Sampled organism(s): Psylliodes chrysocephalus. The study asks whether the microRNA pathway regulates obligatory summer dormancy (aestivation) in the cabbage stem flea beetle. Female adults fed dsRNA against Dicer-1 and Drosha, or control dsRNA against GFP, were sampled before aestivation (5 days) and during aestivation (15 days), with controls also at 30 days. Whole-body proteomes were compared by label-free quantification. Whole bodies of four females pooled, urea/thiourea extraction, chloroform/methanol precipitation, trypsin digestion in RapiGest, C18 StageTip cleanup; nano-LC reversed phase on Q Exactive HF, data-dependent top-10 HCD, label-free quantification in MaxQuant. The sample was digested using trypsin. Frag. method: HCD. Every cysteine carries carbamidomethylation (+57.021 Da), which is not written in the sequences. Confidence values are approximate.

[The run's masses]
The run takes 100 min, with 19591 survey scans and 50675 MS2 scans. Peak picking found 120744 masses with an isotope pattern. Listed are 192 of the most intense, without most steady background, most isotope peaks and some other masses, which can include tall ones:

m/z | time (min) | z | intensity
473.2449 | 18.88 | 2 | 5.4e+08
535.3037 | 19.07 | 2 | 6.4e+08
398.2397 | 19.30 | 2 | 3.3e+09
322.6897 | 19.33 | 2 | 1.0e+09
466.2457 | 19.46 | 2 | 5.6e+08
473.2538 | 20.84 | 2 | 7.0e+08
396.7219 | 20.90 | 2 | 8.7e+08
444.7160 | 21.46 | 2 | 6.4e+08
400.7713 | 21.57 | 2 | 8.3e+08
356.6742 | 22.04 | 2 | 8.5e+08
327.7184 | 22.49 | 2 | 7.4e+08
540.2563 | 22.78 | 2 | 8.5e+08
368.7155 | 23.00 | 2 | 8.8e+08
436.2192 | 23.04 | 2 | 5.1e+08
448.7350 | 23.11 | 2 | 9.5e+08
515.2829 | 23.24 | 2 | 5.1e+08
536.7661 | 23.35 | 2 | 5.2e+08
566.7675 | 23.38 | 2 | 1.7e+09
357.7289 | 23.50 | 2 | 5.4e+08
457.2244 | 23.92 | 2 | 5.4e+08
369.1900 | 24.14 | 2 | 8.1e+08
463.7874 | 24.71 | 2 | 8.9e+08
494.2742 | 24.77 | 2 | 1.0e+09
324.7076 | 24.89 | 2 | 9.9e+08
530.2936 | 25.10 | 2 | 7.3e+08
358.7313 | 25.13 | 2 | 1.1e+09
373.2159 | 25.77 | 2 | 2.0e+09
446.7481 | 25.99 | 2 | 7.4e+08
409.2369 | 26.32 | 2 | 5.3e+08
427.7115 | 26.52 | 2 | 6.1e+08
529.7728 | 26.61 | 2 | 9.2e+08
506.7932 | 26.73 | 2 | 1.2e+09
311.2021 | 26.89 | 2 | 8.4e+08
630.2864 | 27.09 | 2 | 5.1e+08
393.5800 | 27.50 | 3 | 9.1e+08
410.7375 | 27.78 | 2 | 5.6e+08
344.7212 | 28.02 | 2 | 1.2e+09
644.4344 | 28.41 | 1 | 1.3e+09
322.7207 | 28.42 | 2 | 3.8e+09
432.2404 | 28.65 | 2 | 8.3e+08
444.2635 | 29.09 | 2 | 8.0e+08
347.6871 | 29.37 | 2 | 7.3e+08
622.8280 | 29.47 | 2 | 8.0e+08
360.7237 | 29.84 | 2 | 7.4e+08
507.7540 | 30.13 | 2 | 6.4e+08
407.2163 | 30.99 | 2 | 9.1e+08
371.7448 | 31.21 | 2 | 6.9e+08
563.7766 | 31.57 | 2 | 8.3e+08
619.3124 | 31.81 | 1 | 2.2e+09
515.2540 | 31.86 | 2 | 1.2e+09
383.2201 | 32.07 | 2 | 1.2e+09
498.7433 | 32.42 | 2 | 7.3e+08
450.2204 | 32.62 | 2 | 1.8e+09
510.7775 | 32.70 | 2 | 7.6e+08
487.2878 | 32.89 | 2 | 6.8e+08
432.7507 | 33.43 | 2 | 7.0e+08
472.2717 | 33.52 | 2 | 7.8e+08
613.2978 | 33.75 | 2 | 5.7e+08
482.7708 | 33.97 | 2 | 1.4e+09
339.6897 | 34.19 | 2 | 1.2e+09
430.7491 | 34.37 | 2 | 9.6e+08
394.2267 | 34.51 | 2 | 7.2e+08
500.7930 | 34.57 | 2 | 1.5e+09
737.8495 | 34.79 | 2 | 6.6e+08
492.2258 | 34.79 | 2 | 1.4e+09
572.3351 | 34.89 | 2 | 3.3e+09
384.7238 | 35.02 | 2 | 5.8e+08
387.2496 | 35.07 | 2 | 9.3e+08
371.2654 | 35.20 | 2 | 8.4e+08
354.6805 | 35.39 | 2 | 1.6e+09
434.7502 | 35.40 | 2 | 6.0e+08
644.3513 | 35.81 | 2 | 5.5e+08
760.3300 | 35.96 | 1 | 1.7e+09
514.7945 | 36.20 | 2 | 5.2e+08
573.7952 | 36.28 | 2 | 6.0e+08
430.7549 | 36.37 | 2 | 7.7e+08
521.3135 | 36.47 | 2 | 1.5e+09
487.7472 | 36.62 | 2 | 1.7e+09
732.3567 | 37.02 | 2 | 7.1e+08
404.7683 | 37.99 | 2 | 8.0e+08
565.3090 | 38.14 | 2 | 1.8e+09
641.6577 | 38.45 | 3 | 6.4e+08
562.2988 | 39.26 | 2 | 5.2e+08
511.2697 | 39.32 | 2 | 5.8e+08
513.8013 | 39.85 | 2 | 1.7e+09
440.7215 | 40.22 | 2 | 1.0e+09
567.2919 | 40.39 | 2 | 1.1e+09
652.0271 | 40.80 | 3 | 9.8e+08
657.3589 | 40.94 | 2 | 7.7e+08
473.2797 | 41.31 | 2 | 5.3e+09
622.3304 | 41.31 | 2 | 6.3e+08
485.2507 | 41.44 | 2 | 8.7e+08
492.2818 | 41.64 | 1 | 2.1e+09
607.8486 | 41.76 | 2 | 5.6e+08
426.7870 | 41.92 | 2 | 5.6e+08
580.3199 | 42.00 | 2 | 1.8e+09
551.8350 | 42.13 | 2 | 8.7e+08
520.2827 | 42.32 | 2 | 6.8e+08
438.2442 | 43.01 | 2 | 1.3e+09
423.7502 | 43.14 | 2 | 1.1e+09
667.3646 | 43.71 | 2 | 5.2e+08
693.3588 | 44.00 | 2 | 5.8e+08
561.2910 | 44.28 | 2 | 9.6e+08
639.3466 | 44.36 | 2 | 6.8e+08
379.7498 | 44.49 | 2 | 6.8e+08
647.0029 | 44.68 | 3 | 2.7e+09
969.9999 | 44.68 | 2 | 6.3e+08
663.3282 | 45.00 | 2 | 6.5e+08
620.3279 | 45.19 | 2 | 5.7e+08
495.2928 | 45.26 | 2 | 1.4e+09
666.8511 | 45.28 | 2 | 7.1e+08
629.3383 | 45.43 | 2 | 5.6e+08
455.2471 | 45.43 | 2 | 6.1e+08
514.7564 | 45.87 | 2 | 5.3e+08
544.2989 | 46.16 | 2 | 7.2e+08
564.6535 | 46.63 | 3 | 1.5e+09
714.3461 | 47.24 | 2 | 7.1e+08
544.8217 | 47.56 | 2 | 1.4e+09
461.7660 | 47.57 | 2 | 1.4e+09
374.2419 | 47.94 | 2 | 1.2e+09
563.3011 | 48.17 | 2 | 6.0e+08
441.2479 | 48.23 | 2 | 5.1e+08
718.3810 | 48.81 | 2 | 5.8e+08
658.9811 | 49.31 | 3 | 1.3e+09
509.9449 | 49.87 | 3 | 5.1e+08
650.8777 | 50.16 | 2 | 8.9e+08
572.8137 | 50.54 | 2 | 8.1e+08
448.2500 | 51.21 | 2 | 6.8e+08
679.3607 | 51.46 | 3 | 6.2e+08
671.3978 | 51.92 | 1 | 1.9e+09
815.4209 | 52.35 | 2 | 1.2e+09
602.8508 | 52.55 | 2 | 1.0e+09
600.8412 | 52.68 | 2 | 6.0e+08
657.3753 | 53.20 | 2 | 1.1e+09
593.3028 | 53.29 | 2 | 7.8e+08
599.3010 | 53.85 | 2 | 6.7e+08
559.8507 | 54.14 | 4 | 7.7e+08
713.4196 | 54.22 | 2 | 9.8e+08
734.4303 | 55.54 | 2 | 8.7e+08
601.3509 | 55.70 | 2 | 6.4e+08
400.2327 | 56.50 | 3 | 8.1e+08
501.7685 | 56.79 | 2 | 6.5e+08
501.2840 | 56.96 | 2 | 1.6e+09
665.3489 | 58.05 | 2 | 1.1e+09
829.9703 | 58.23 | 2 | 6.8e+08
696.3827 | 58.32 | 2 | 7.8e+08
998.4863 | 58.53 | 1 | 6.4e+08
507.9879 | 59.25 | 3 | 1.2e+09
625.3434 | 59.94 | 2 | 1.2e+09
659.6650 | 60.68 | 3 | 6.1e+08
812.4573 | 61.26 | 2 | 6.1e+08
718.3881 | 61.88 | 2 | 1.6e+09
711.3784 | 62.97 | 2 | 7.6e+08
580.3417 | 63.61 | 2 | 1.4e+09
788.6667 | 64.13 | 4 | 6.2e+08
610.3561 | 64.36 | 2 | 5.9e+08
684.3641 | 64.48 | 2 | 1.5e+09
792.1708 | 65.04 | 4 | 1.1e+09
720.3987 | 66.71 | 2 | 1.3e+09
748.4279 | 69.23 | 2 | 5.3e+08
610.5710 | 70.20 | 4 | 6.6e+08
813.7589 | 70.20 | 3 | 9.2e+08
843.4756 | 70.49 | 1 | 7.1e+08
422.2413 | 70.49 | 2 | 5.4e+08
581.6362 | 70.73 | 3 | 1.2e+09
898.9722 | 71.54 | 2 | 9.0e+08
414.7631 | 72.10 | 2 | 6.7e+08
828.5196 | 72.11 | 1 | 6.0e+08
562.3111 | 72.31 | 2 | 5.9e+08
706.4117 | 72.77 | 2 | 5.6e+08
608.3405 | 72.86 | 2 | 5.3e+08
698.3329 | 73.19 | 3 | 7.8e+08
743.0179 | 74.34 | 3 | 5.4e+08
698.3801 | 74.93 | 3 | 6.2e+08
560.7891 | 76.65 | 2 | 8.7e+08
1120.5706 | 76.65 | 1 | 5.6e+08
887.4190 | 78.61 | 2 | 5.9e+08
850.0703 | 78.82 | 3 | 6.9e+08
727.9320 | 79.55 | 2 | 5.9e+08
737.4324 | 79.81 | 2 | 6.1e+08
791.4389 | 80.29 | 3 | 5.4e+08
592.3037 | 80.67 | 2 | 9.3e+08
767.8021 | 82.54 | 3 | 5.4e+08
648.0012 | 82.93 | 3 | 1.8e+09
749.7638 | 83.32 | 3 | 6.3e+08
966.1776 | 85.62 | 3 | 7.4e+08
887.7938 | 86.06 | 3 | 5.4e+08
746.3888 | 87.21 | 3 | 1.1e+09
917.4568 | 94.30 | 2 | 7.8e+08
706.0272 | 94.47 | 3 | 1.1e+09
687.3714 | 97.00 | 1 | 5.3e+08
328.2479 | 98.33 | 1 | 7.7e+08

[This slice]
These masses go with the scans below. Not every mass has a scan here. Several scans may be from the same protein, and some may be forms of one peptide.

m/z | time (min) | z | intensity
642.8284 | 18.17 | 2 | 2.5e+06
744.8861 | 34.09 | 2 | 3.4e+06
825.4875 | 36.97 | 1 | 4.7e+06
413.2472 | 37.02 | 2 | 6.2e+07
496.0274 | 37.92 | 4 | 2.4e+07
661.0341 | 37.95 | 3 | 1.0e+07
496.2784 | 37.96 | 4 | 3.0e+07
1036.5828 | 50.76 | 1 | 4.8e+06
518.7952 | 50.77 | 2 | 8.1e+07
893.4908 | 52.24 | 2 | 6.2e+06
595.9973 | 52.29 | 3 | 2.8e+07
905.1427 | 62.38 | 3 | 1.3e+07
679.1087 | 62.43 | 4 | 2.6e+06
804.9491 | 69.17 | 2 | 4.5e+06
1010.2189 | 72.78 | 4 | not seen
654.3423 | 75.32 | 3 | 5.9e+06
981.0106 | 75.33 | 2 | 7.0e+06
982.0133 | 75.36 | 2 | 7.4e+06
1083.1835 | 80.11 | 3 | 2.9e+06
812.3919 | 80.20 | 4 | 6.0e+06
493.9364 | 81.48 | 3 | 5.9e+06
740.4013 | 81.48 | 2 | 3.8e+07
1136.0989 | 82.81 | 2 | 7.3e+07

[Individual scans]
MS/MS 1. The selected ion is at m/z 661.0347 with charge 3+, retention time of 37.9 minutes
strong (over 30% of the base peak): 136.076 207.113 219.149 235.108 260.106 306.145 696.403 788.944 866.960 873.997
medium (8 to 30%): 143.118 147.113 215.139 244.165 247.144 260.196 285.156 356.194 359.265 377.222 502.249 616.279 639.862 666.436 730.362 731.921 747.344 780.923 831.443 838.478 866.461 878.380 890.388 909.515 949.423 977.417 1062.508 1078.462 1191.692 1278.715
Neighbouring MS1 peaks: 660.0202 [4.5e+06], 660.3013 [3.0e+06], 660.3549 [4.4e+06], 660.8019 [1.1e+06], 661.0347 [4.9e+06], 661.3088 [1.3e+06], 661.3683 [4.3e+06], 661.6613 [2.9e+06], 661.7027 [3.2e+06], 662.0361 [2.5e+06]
Best hit: YAAVNALSTSSHLGHIVLK (confidence 99%)
From: Uncharacterized protein (PSYICH_LOCUS14928, A0A9P0GMS7)
Identified fragments: 136.08 is Y immonium, 147.11 is y1, 207.11 is a2, 235.11 is b2, 260.20 is y2, 285.16 is int AVN, 306.15 is b3, 356.19 is int AAVN, 359.27 is y3, 639.86 is y12^2, 666.44 is y6, 696.40 is y13^2, 731.92 is y14^2, 788.94 is y15^2, 838.48 is y16^2, 874.00 is y17^2, 909.52 is y18^2, 1191.69 is y11, 1278.72 is y12

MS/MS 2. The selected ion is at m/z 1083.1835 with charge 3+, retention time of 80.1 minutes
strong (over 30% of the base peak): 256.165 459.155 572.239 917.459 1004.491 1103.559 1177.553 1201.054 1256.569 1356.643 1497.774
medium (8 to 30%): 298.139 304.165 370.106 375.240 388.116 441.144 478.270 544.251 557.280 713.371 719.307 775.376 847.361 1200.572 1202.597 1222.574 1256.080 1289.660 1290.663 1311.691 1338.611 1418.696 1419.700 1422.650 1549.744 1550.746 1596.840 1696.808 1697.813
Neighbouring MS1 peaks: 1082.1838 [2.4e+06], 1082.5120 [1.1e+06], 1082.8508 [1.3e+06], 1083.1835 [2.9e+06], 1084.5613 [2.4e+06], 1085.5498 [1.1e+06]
Best hit: VGVFMGSTIGEN(deam)DQLFMESVVSGFGVTGHSR at M+2 (confidence 70%); alternatively VGVFMGSTIGENDQ(deam)LFMESVVSGFGVTGHSR at M+2 (confidence 15%)
From: Uncharacterized protein (PSYICH_LOCUS14928, A0A9P0GMS7)
Identified fragments for the first candidate: 256.17 is b3, 304.17 is int GVF, 557.28 is y5, 713.37 is y7, 775.38 is y15^2, 917.46 is y9, 1004.49 is y10, 1103.56 is y11, 1177.55 is y22^2, 1289.66 is y13, 1290.66 is y13 13C, 1356.64 is y26^2, 1418.70 is y14, 1419.70 is y14 13C

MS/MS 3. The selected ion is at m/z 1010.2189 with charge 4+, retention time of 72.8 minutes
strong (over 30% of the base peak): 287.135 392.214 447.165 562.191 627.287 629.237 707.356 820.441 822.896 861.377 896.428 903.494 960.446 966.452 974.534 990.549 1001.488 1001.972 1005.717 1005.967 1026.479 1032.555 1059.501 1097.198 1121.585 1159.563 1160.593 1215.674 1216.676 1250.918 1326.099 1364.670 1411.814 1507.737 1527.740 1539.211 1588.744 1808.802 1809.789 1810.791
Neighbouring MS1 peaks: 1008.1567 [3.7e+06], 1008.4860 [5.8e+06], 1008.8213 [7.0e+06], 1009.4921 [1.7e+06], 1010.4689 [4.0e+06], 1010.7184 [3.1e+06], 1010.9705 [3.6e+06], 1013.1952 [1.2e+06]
Best hit: TGQCDSVIVGAANLAQHDEFQHMYNEMGLISLDGSTK at M+1 (confidence 90%)
From: Uncharacterized protein (PSYICH_LOCUS14928, A0A9P0GMS7)
Identified fragments: 287.14 is b3, 392.21 is y4, 447.17 is b4, 562.19 is b5, 707.36 is y7, 820.44 is y8, 861.38 is b8, 960.45 is b9, 990.55 is y10, 1005.72 is p-NH3^4, 1005.97 is p-NH3^4 13C, 1026.48 is y28^3, 1059.50 is y29^3, 1097.20 is y30^3, 1121.59 is y11, 1250.92 is y34^3, 1326.10 is y23^2, 1364.67 is y13, 1527.74 is y14, 1539.21 is y28^2, 1588.74 is y29^2

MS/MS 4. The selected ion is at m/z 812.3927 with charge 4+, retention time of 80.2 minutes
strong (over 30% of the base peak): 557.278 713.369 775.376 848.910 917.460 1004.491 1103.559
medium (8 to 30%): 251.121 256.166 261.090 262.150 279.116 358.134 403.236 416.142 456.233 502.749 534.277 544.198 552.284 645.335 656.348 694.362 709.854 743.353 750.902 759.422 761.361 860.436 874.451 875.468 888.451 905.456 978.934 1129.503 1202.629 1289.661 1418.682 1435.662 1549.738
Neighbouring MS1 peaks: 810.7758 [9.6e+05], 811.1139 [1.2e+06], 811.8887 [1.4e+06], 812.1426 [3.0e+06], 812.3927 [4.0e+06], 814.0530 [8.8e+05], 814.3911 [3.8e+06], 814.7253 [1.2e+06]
Best hit: VGVFMGSTIGENDQLFMESVVSGFGVTGHSR at M+2 (confidence 98%)
From: Uncharacterized protein (PSYICH_LOCUS14928, A0A9P0GMS7)
Identified fragments: 251.12 is int FM-CO, 256.17 is b3, 261.09 is int ME, 262.15 is y2, 279.12 is int FM, 358.13 is int NDQ, 403.24 is b4, 416.14 is int GEND, 456.23 is y4, 502.75 is y10^2, 534.28 is b5, 552.28 is y11^2, 557.28 is y5, 645.34 is y13^2, 656.35 is y6, 709.85 is y14^2, 713.37 is y7, 761.36 is b8-H2O, 775.38 is y15^2, 848.91 is y16^2, 860.44 is y8, 874.45 is b9-H2O, 905.46 is y17^2, 917.46 is y9, 1004.49 is y10, 1103.56 is y11, 1202.63 is y12, 1289.66 is y13, 1435.66 is b14, 1549.74 is y15

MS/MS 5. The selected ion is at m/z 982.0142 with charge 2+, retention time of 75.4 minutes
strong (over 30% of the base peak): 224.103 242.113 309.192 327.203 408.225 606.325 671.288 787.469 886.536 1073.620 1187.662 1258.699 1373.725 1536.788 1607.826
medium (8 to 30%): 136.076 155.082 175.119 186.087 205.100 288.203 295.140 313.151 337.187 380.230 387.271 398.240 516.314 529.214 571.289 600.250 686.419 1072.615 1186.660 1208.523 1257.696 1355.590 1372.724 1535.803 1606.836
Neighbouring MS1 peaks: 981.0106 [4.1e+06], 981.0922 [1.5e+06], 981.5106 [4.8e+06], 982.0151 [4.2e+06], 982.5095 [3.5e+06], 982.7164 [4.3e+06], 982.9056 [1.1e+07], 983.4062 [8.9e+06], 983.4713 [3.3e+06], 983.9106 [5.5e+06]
Best hit: GPSIAYDANWVTGIEVLR at M+2 (confidence 99%)
From: Uncharacterized protein (PSYICH_LOCUS14928, A0A9P0GMS7)
Identified fragments: 136.08 is Y immonium, 155.08 is b2, 175.12 is y1, 186.09 is int AN, 224.10 is b3-H2O, 242.11 is b3, 288.20 is y2, 337.19 is b4-H2O, 387.27 is y3, 408.23 is b5-H2O, 516.31 is y4, 571.29 is b6-H2O, 686.42 is y6, 787.47 is y7, 886.54 is y8, 1072.62 is y9, 1073.62 is y9 13C, 1186.66 is y10, 1187.66 is y10 13C, 1257.70 is y11, 1258.70 is y11 13C, 1372.72 is y12, 1373.73 is y12 13C, 1606.84 is y14, 1607.83 is y14 13C

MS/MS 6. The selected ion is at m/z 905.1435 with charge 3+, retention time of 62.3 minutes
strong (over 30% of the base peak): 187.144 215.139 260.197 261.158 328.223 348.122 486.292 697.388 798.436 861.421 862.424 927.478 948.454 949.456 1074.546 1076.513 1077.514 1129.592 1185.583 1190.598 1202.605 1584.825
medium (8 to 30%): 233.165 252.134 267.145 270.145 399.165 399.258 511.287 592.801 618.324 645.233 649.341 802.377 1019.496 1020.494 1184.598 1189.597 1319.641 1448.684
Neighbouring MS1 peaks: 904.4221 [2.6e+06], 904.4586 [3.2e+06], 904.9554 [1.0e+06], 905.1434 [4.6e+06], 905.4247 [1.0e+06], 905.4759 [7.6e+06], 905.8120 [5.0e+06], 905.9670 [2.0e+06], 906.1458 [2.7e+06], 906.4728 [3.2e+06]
Best hit: TIIAMENDKIPATLQFETPNPEIK (confidence 99%)
From: Uncharacterized protein (PSYICH_LOCUS14928, A0A9P0GMS7)
Identified fragments: 187.14 is a2, 215.14 is b2, 252.13 is int PAT-H2O, 260.20 is y2, 270.15 is int PAT, 328.22 is b3, 399.26 is b4, 486.29 is y4, 511.29 is int PATLQ, 592.80 is y10-H2O^2, 649.34 is b12^2, 697.39 is y6, 798.44 is y7, 927.48 is y8, 1074.55 is y9, 1129.59 is b10, 1184.60 is y10-H2O, 1185.58 is y10-NH3, 1202.61 is y10, 1584.83 is y14
Probable second peptide in the scan: IFVEELGASPDNNVFR, charge 2, m/z 903.95; its peaks: 261.16 is b2, 861.42 is y7, 948.45 is y8, 1019.50 is y9, 1076.51 is y10, 1189.60 is y11

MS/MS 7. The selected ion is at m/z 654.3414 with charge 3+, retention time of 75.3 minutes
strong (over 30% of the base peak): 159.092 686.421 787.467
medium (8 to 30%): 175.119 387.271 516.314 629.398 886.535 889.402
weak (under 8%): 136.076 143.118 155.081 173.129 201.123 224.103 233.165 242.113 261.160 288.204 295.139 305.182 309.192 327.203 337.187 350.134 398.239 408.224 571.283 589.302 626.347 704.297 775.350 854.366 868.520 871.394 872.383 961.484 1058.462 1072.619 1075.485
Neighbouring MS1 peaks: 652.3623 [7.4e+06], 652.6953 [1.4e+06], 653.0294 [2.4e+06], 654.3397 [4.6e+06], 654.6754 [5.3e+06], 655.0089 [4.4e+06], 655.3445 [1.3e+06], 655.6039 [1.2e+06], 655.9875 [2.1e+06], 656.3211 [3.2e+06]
Best hit: GPSIAYDANWVTGIEVLR (confidence 99%)
From: Uncharacterized protein (PSYICH_LOCUS14928, A0A9P0GMS7)
Identified fragments: 136.08 is Y immonium, 155.08 is b2, 159.09 is W immonium, 173.13 is int SI-CO, 175.12 is y1, 201.12 is int SI, 224.10 is b3-H2O, 242.11 is b3, 288.20 is y2, 337.19 is b4-H2O, 350.13 is int AYD, 387.27 is y3, 408.22 is b5-H2O, 516.31 is y4, 571.28 is b6-H2O, 589.30 is b6, 629.40 is y5, 686.42 is y6, 787.47 is y7, 868.52 is y8-H2O, 871.39 is b9-H2O, 872.38 is b9-NH3, 886.54 is y8, 889.40 is b9, 1058.46 is b10-NH3, 1072.62 is y9, 1075.49 is b10

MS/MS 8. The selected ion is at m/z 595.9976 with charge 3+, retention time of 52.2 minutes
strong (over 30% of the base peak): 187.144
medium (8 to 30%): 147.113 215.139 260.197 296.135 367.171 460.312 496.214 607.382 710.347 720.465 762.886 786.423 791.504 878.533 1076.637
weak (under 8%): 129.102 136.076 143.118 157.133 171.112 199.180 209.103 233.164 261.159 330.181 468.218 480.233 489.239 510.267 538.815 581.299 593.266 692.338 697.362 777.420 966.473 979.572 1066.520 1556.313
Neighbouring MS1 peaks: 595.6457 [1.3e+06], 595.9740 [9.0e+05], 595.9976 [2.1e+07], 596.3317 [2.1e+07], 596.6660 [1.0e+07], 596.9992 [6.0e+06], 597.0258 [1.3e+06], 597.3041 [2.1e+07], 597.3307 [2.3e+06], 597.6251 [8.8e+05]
Best hit: TITGHAEPTSALFSIIK (confidence 99%)
From: Uncharacterized protein (PSYICH_LOCUS14928, A0A9P0GMS7)
Identified fragments: 129.10 is y1-H2O, 147.11 is y1, 187.14 is y3^2, 209.10 is int HA, 215.14 is b2, 233.16 is int LF-CO, 260.20 is y2, 261.16 is int LF, 296.14 is int TGH, 367.17 is int TGHA, 460.31 is y4, 489.24 is b10-H2O^2, 510.27 is b5, 581.30 is b6, 607.38 is y5, 692.34 is b7-H2O, 710.35 is b7, 720.47 is y6, 777.42 is y15-H2O^2, 786.42 is y15^2, 791.50 is y7, 878.53 is y8, 1066.52 is b11, 1076.64 is y10

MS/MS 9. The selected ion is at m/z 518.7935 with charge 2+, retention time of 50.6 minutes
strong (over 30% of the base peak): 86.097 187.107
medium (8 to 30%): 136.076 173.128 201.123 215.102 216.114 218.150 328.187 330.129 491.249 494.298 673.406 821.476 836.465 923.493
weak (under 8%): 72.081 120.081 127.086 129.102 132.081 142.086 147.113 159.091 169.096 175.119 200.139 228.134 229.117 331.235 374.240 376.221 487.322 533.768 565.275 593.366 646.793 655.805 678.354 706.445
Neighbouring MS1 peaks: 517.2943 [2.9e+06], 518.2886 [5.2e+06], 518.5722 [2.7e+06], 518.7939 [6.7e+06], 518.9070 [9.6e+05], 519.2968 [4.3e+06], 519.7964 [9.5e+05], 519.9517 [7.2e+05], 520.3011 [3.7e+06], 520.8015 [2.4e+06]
Best hit: ISYWLNLK (confidence 98%)
From: Uncharacterized protein (PSYICH_LOCUS14928, A0A9P0GMS7)
Identified fragments: 86.10 is L/I immonium, 129.10 is y1-H2O, 136.08 is Y immonium, 147.11 is y1, 159.09 is W immonium, 173.13 is a2, 201.12 is b2, 374.24 is y3, 487.32 is y4, 673.41 is y5, 836.47 is y6, 923.49 is y7
Probable second peptide in the scan: DVDLVYIAK, charge 2, m/z 518.29; its peaks: 215.10 is b2, 218.15 is y2, 330.13 is b3, 331.24 is y3, 494.30 is y4, 593.37 is y5, 706.45 is y6, 821.48 is y7

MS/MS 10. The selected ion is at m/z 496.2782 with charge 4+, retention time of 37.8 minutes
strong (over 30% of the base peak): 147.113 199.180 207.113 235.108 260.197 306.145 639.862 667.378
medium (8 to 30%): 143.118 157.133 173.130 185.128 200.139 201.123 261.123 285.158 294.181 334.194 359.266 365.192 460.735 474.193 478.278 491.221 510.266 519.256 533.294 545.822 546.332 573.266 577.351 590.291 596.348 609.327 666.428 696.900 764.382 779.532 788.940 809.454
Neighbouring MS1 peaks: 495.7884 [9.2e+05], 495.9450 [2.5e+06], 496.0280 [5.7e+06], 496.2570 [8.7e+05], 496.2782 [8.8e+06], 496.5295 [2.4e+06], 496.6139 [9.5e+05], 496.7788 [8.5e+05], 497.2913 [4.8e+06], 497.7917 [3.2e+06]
Best hit: YAAVNALSTSSHLGHIVLK at M+1 (confidence 99%)
From: Uncharacterized protein (PSYICH_LOCUS14928, A0A9P0GMS7)
Identified fragments: 147.11 is y1, 157.13 is int AL-CO, 173.13 is int LS-CO, 185.13 is int AL, 201.12 is int LS, 207.11 is a2, 235.11 is b2, 260.20 is y2, 285.16 is int AVN, 306.15 is b3, 359.27 is y3, 519.26 is b5, 545.82 is y10^2, 573.27 is b6-NH3, 590.29 is b6, 596.35 is y11^2, 639.86 is y12^2, 666.43 is y6, 788.94 is y15^2

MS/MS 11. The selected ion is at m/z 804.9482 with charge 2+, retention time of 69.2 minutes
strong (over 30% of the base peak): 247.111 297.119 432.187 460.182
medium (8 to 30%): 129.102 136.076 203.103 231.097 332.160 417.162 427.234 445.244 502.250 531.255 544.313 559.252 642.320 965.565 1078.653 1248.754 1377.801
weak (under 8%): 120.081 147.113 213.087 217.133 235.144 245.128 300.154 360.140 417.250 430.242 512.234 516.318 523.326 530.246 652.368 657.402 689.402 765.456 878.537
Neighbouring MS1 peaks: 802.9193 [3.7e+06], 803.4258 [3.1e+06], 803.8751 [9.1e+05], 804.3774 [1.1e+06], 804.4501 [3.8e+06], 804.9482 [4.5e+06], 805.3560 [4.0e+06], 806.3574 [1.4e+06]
Best hit: TEEGILSILETFKK at M+1 (confidence 99%)
From: Uncharacterized protein (PSYICH_LOCUS14928, A0A9P0GMS7)
Identified fragments: 120.08 is F immonium, 129.10 is y1-H2O, 147.11 is y1, 203.10 is a2, 213.09 is b2-H2O, 231.10 is b2, 300.15 is int EGI, 360.14 is b3, 417.16 is b4, 502.25 is a5, 512.23 is b5-H2O, 523.33 is y4, 530.25 is b5, 652.37 is y5, 689.40 is y12^2, 765.46 is y6, 878.54 is y7, 965.57 is y8, 1078.65 is y9, 1248.75 is y11, 1377.80 is y12

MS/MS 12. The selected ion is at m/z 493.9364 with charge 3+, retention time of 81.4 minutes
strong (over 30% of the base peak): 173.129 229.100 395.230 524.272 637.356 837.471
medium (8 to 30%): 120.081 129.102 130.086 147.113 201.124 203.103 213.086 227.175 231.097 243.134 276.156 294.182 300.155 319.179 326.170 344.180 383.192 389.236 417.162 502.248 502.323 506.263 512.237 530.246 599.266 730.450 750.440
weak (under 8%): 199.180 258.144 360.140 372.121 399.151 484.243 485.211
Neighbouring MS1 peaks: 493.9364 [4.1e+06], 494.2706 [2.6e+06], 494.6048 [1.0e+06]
Best hit: TEEGILSILETFK (confidence 99%)
From: Uncharacterized protein (PSYICH_LOCUS14928, A0A9P0GMS7)
Identified fragments: 120.08 is F immonium, 129.10 is y1-H2O, 130.09 is y1-NH3, 147.11 is y1, 173.13 is int LS-CO, 199.18 is int IL-CO, 201.12 is int LS, 203.10 is a2, 213.09 is b2-H2O, 227.18 is int IL, 231.10 is b2, 243.13 is int LE, 294.18 is y2, 300.16 is int EGI, 319.18 is y5^2, 326.17 is int LET-H2O, 344.18 is int LET, 360.14 is b3, 395.23 is y3, 399.15 is b4-H2O, 417.16 is b4, 502.25 is a5, 506.26 is y4-H2O, 512.24 is b5-H2O, 524.27 is y4, 530.25 is b5, 637.36 is y5, 750.44 is y6, 837.47 is y7

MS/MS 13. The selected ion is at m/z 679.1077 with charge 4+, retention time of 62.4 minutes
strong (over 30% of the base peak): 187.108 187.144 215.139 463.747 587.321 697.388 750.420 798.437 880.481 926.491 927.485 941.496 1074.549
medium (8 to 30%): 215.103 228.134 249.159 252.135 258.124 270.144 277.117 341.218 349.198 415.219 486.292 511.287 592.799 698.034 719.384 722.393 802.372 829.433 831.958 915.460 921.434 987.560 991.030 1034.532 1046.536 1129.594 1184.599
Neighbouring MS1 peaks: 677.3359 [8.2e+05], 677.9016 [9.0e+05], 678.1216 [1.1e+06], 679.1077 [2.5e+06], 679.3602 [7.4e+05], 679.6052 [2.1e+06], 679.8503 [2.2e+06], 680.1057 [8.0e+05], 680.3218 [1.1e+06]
Same neutral mass as scan 6, in a different charge state and at about the same time. Shared peaks include that scan's b2, b10, y4, y6, y7, y8 and y9.
Best hit: TIIAMENDKIPATLQFETPNPEIK (confidence 90%)
From: Uncharacterized protein (PSYICH_LOCUS14928, A0A9P0GMS7)
Identified fragments: 187.14 is a2, 215.14 is b2, 252.14 is int PAT-H2O, 270.14 is int PAT, 349.20 is y6^2, 486.29 is y4, 511.29 is int PATLQ, 592.80 is y10-H2O^2, 697.39 is y6, 798.44 is y7, 927.49 is y8, 1074.55 is y9, 1129.59 is b10, 1184.60 is y10-H2O

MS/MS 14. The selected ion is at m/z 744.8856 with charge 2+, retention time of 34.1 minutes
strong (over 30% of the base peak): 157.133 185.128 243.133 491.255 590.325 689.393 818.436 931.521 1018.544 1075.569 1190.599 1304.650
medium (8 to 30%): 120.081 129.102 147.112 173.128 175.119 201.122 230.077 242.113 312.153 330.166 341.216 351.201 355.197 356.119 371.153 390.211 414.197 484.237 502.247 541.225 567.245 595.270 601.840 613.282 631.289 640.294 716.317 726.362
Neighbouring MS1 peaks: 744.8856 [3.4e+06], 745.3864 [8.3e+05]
Best hit: ALNN(deam)GSIEVVTTNR (confidence 99%)
From: Uncharacterized protein (PSYICH_LOCUS14928, A0A9P0GMS7)
Identified fragments: 157.13 is a2, 173.13 is int SI-CO, 175.12 is y1, 185.13 is b2, 201.12 is int SI, 230.08 is int NN(deam), 243.13 is int IE, 312.15 is int SIE-H2O, 330.17 is int SIE, 390.21 is y3, 414.20 is b4, 491.26 is y4, 541.23 is b6-NH3, 590.33 is y5, 689.39 is y6, 818.44 is y7, 931.52 is y8, 1018.54 is y9, 1075.57 is y10, 1190.60 is y11, 1304.65 is y12

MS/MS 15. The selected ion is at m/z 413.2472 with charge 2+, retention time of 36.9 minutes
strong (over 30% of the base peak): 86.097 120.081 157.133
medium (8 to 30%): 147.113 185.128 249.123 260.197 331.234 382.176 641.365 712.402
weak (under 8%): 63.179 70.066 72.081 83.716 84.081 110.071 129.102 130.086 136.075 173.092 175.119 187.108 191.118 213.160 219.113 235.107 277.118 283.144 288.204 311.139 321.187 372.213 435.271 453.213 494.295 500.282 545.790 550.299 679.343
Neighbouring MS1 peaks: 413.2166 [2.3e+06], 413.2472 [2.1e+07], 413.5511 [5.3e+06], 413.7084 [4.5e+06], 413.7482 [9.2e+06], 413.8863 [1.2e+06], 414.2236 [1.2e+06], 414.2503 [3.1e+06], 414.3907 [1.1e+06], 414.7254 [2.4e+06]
Best hit: LAFYAIK (confidence 99%)
From: Uncharacterized protein (PSYICH_LOCUS14928, A0A9P0GMS7)
Identified fragments: 84.08 is K-NH3 immonium, 86.10 is L/I immonium, 120.08 is F immonium, 129.10 is y1-H2O, 130.09 is y1-NH3, 136.08 is Y immonium, 147.11 is y1, 157.13 is a2, 185.13 is b2, 191.12 is int AF-CO, 219.11 is int AF, 235.11 is int YA, 260.20 is y2, 283.14 is int FY-CO, 311.14 is int FY, 321.19 is y5^2, 331.23 is y3, 382.18 is int AFY, 453.21 is int AFYA, 494.30 is y4, 641.37 is y5, 712.40 is y6

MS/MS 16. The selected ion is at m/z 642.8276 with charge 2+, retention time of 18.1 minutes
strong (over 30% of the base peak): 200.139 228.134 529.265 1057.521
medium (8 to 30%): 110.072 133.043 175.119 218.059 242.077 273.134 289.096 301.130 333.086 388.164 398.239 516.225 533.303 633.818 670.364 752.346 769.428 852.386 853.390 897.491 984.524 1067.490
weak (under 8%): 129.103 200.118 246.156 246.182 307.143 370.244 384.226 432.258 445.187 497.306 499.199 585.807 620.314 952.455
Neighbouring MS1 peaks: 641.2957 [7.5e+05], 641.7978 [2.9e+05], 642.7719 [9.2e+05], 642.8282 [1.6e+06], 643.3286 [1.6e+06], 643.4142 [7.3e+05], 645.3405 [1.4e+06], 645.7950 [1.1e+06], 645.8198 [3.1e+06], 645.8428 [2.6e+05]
Best hit: HYASIVHVACK (confidence 60%); alternatively another sequence or form (confidence 40%)
From: Uncharacterized protein (PSYICH_LOCUS14928, A0A9P0GMS7), if the peptide is right
Identified fragments: 110.07 is H immonium, 129.10 is y1-H2O, 133.04 is C(cam) immonium, 273.13 is a2, 301.13 is b2, 307.14 is y2, 633.82 is p-H2O^2, 984.52 is y9

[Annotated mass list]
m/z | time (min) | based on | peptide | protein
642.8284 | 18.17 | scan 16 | HYASIVHVACK (uncertain) | Uncharacterized protein (A0A9P0GMS7), if the peptide is right
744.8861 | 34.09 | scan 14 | ALNN(deam)GSIEVVTTNR | Uncharacterized protein (A0A9P0GMS7)
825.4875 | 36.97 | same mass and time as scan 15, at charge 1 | LAFYAIK | Uncharacterized protein (A0A9P0GMS7)
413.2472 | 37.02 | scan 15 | LAFYAIK | Uncharacterized protein (A0A9P0GMS7)
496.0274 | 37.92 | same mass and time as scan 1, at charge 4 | YAAVNALSTSSHLGHIVLK | Uncharacterized protein (A0A9P0GMS7)
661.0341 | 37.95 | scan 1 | YAAVNALSTSSHLGHIVLK | Uncharacterized protein (A0A9P0GMS7)
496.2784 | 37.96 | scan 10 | YAAVNALSTSSHLGHIVLK at M+1 | Uncharacterized protein (A0A9P0GMS7)
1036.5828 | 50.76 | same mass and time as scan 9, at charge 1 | ISYWLNLK | Uncharacterized protein (A0A9P0GMS7)
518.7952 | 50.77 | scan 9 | ISYWLNLK | Uncharacterized protein (A0A9P0GMS7)
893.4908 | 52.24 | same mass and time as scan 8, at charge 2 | TITGHAEPTSALFSIIK | Uncharacterized protein (A0A9P0GMS7)
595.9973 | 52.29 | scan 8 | TITGHAEPTSALFSIIK | Uncharacterized protein (A0A9P0GMS7)
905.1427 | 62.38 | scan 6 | TIIAMENDKIPATLQFETPNPEIK | Uncharacterized protein (A0A9P0GMS7)
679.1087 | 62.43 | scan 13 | TIIAMENDKIPATLQFETPNPEIK | Uncharacterized protein (A0A9P0GMS7)
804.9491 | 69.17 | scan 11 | TEEGILSILETFKK at M+1 | Uncharacterized protein (A0A9P0GMS7)
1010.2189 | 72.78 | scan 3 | TGQCDSVIVGAANLAQHDEFQHMYNEMGLISLDGSTK at M+1 | Uncharacterized protein (A0A9P0GMS7)
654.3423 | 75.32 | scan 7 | GPSIAYDANWVTGIEVLR | Uncharacterized protein (A0A9P0GMS7)
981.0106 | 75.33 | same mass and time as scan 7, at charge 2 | GPSIAYDANWVTGIEVLR | Uncharacterized protein (A0A9P0GMS7)
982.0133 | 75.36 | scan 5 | GPSIAYDANWVTGIEVLR at M+2 | Uncharacterized protein (A0A9P0GMS7)
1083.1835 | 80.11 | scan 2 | VGVFMGSTIGEN(deam)DQLFMESVVSGFGVTGHSR at M+2 (uncertain) | Uncharacterized protein (A0A9P0GMS7)
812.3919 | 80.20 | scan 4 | VGVFMGSTIGENDQLFMESVVSGFGVTGHSR at M+2 | Uncharacterized protein (A0A9P0GMS7)
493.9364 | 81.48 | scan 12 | TEEGILSILETFK | Uncharacterized protein (A0A9P0GMS7)
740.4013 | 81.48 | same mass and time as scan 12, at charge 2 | TEEGILSILETFK | Uncharacterized protein (A0A9P0GMS7)
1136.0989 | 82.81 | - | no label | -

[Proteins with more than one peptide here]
- Scans 1, 2, 3, 4, 5, 6, 7, 8, 9, 10, 11, 12, 13, 14 and 15: 11 peptides of Uncharacterized protein (PSYICH_LOCUS14928, A0A9P0GMS7). These scans cover residues 104-134, 141-210, 324-378, 384-402 and 425-438 of its 2132 residues. Scan 16 may belong here too.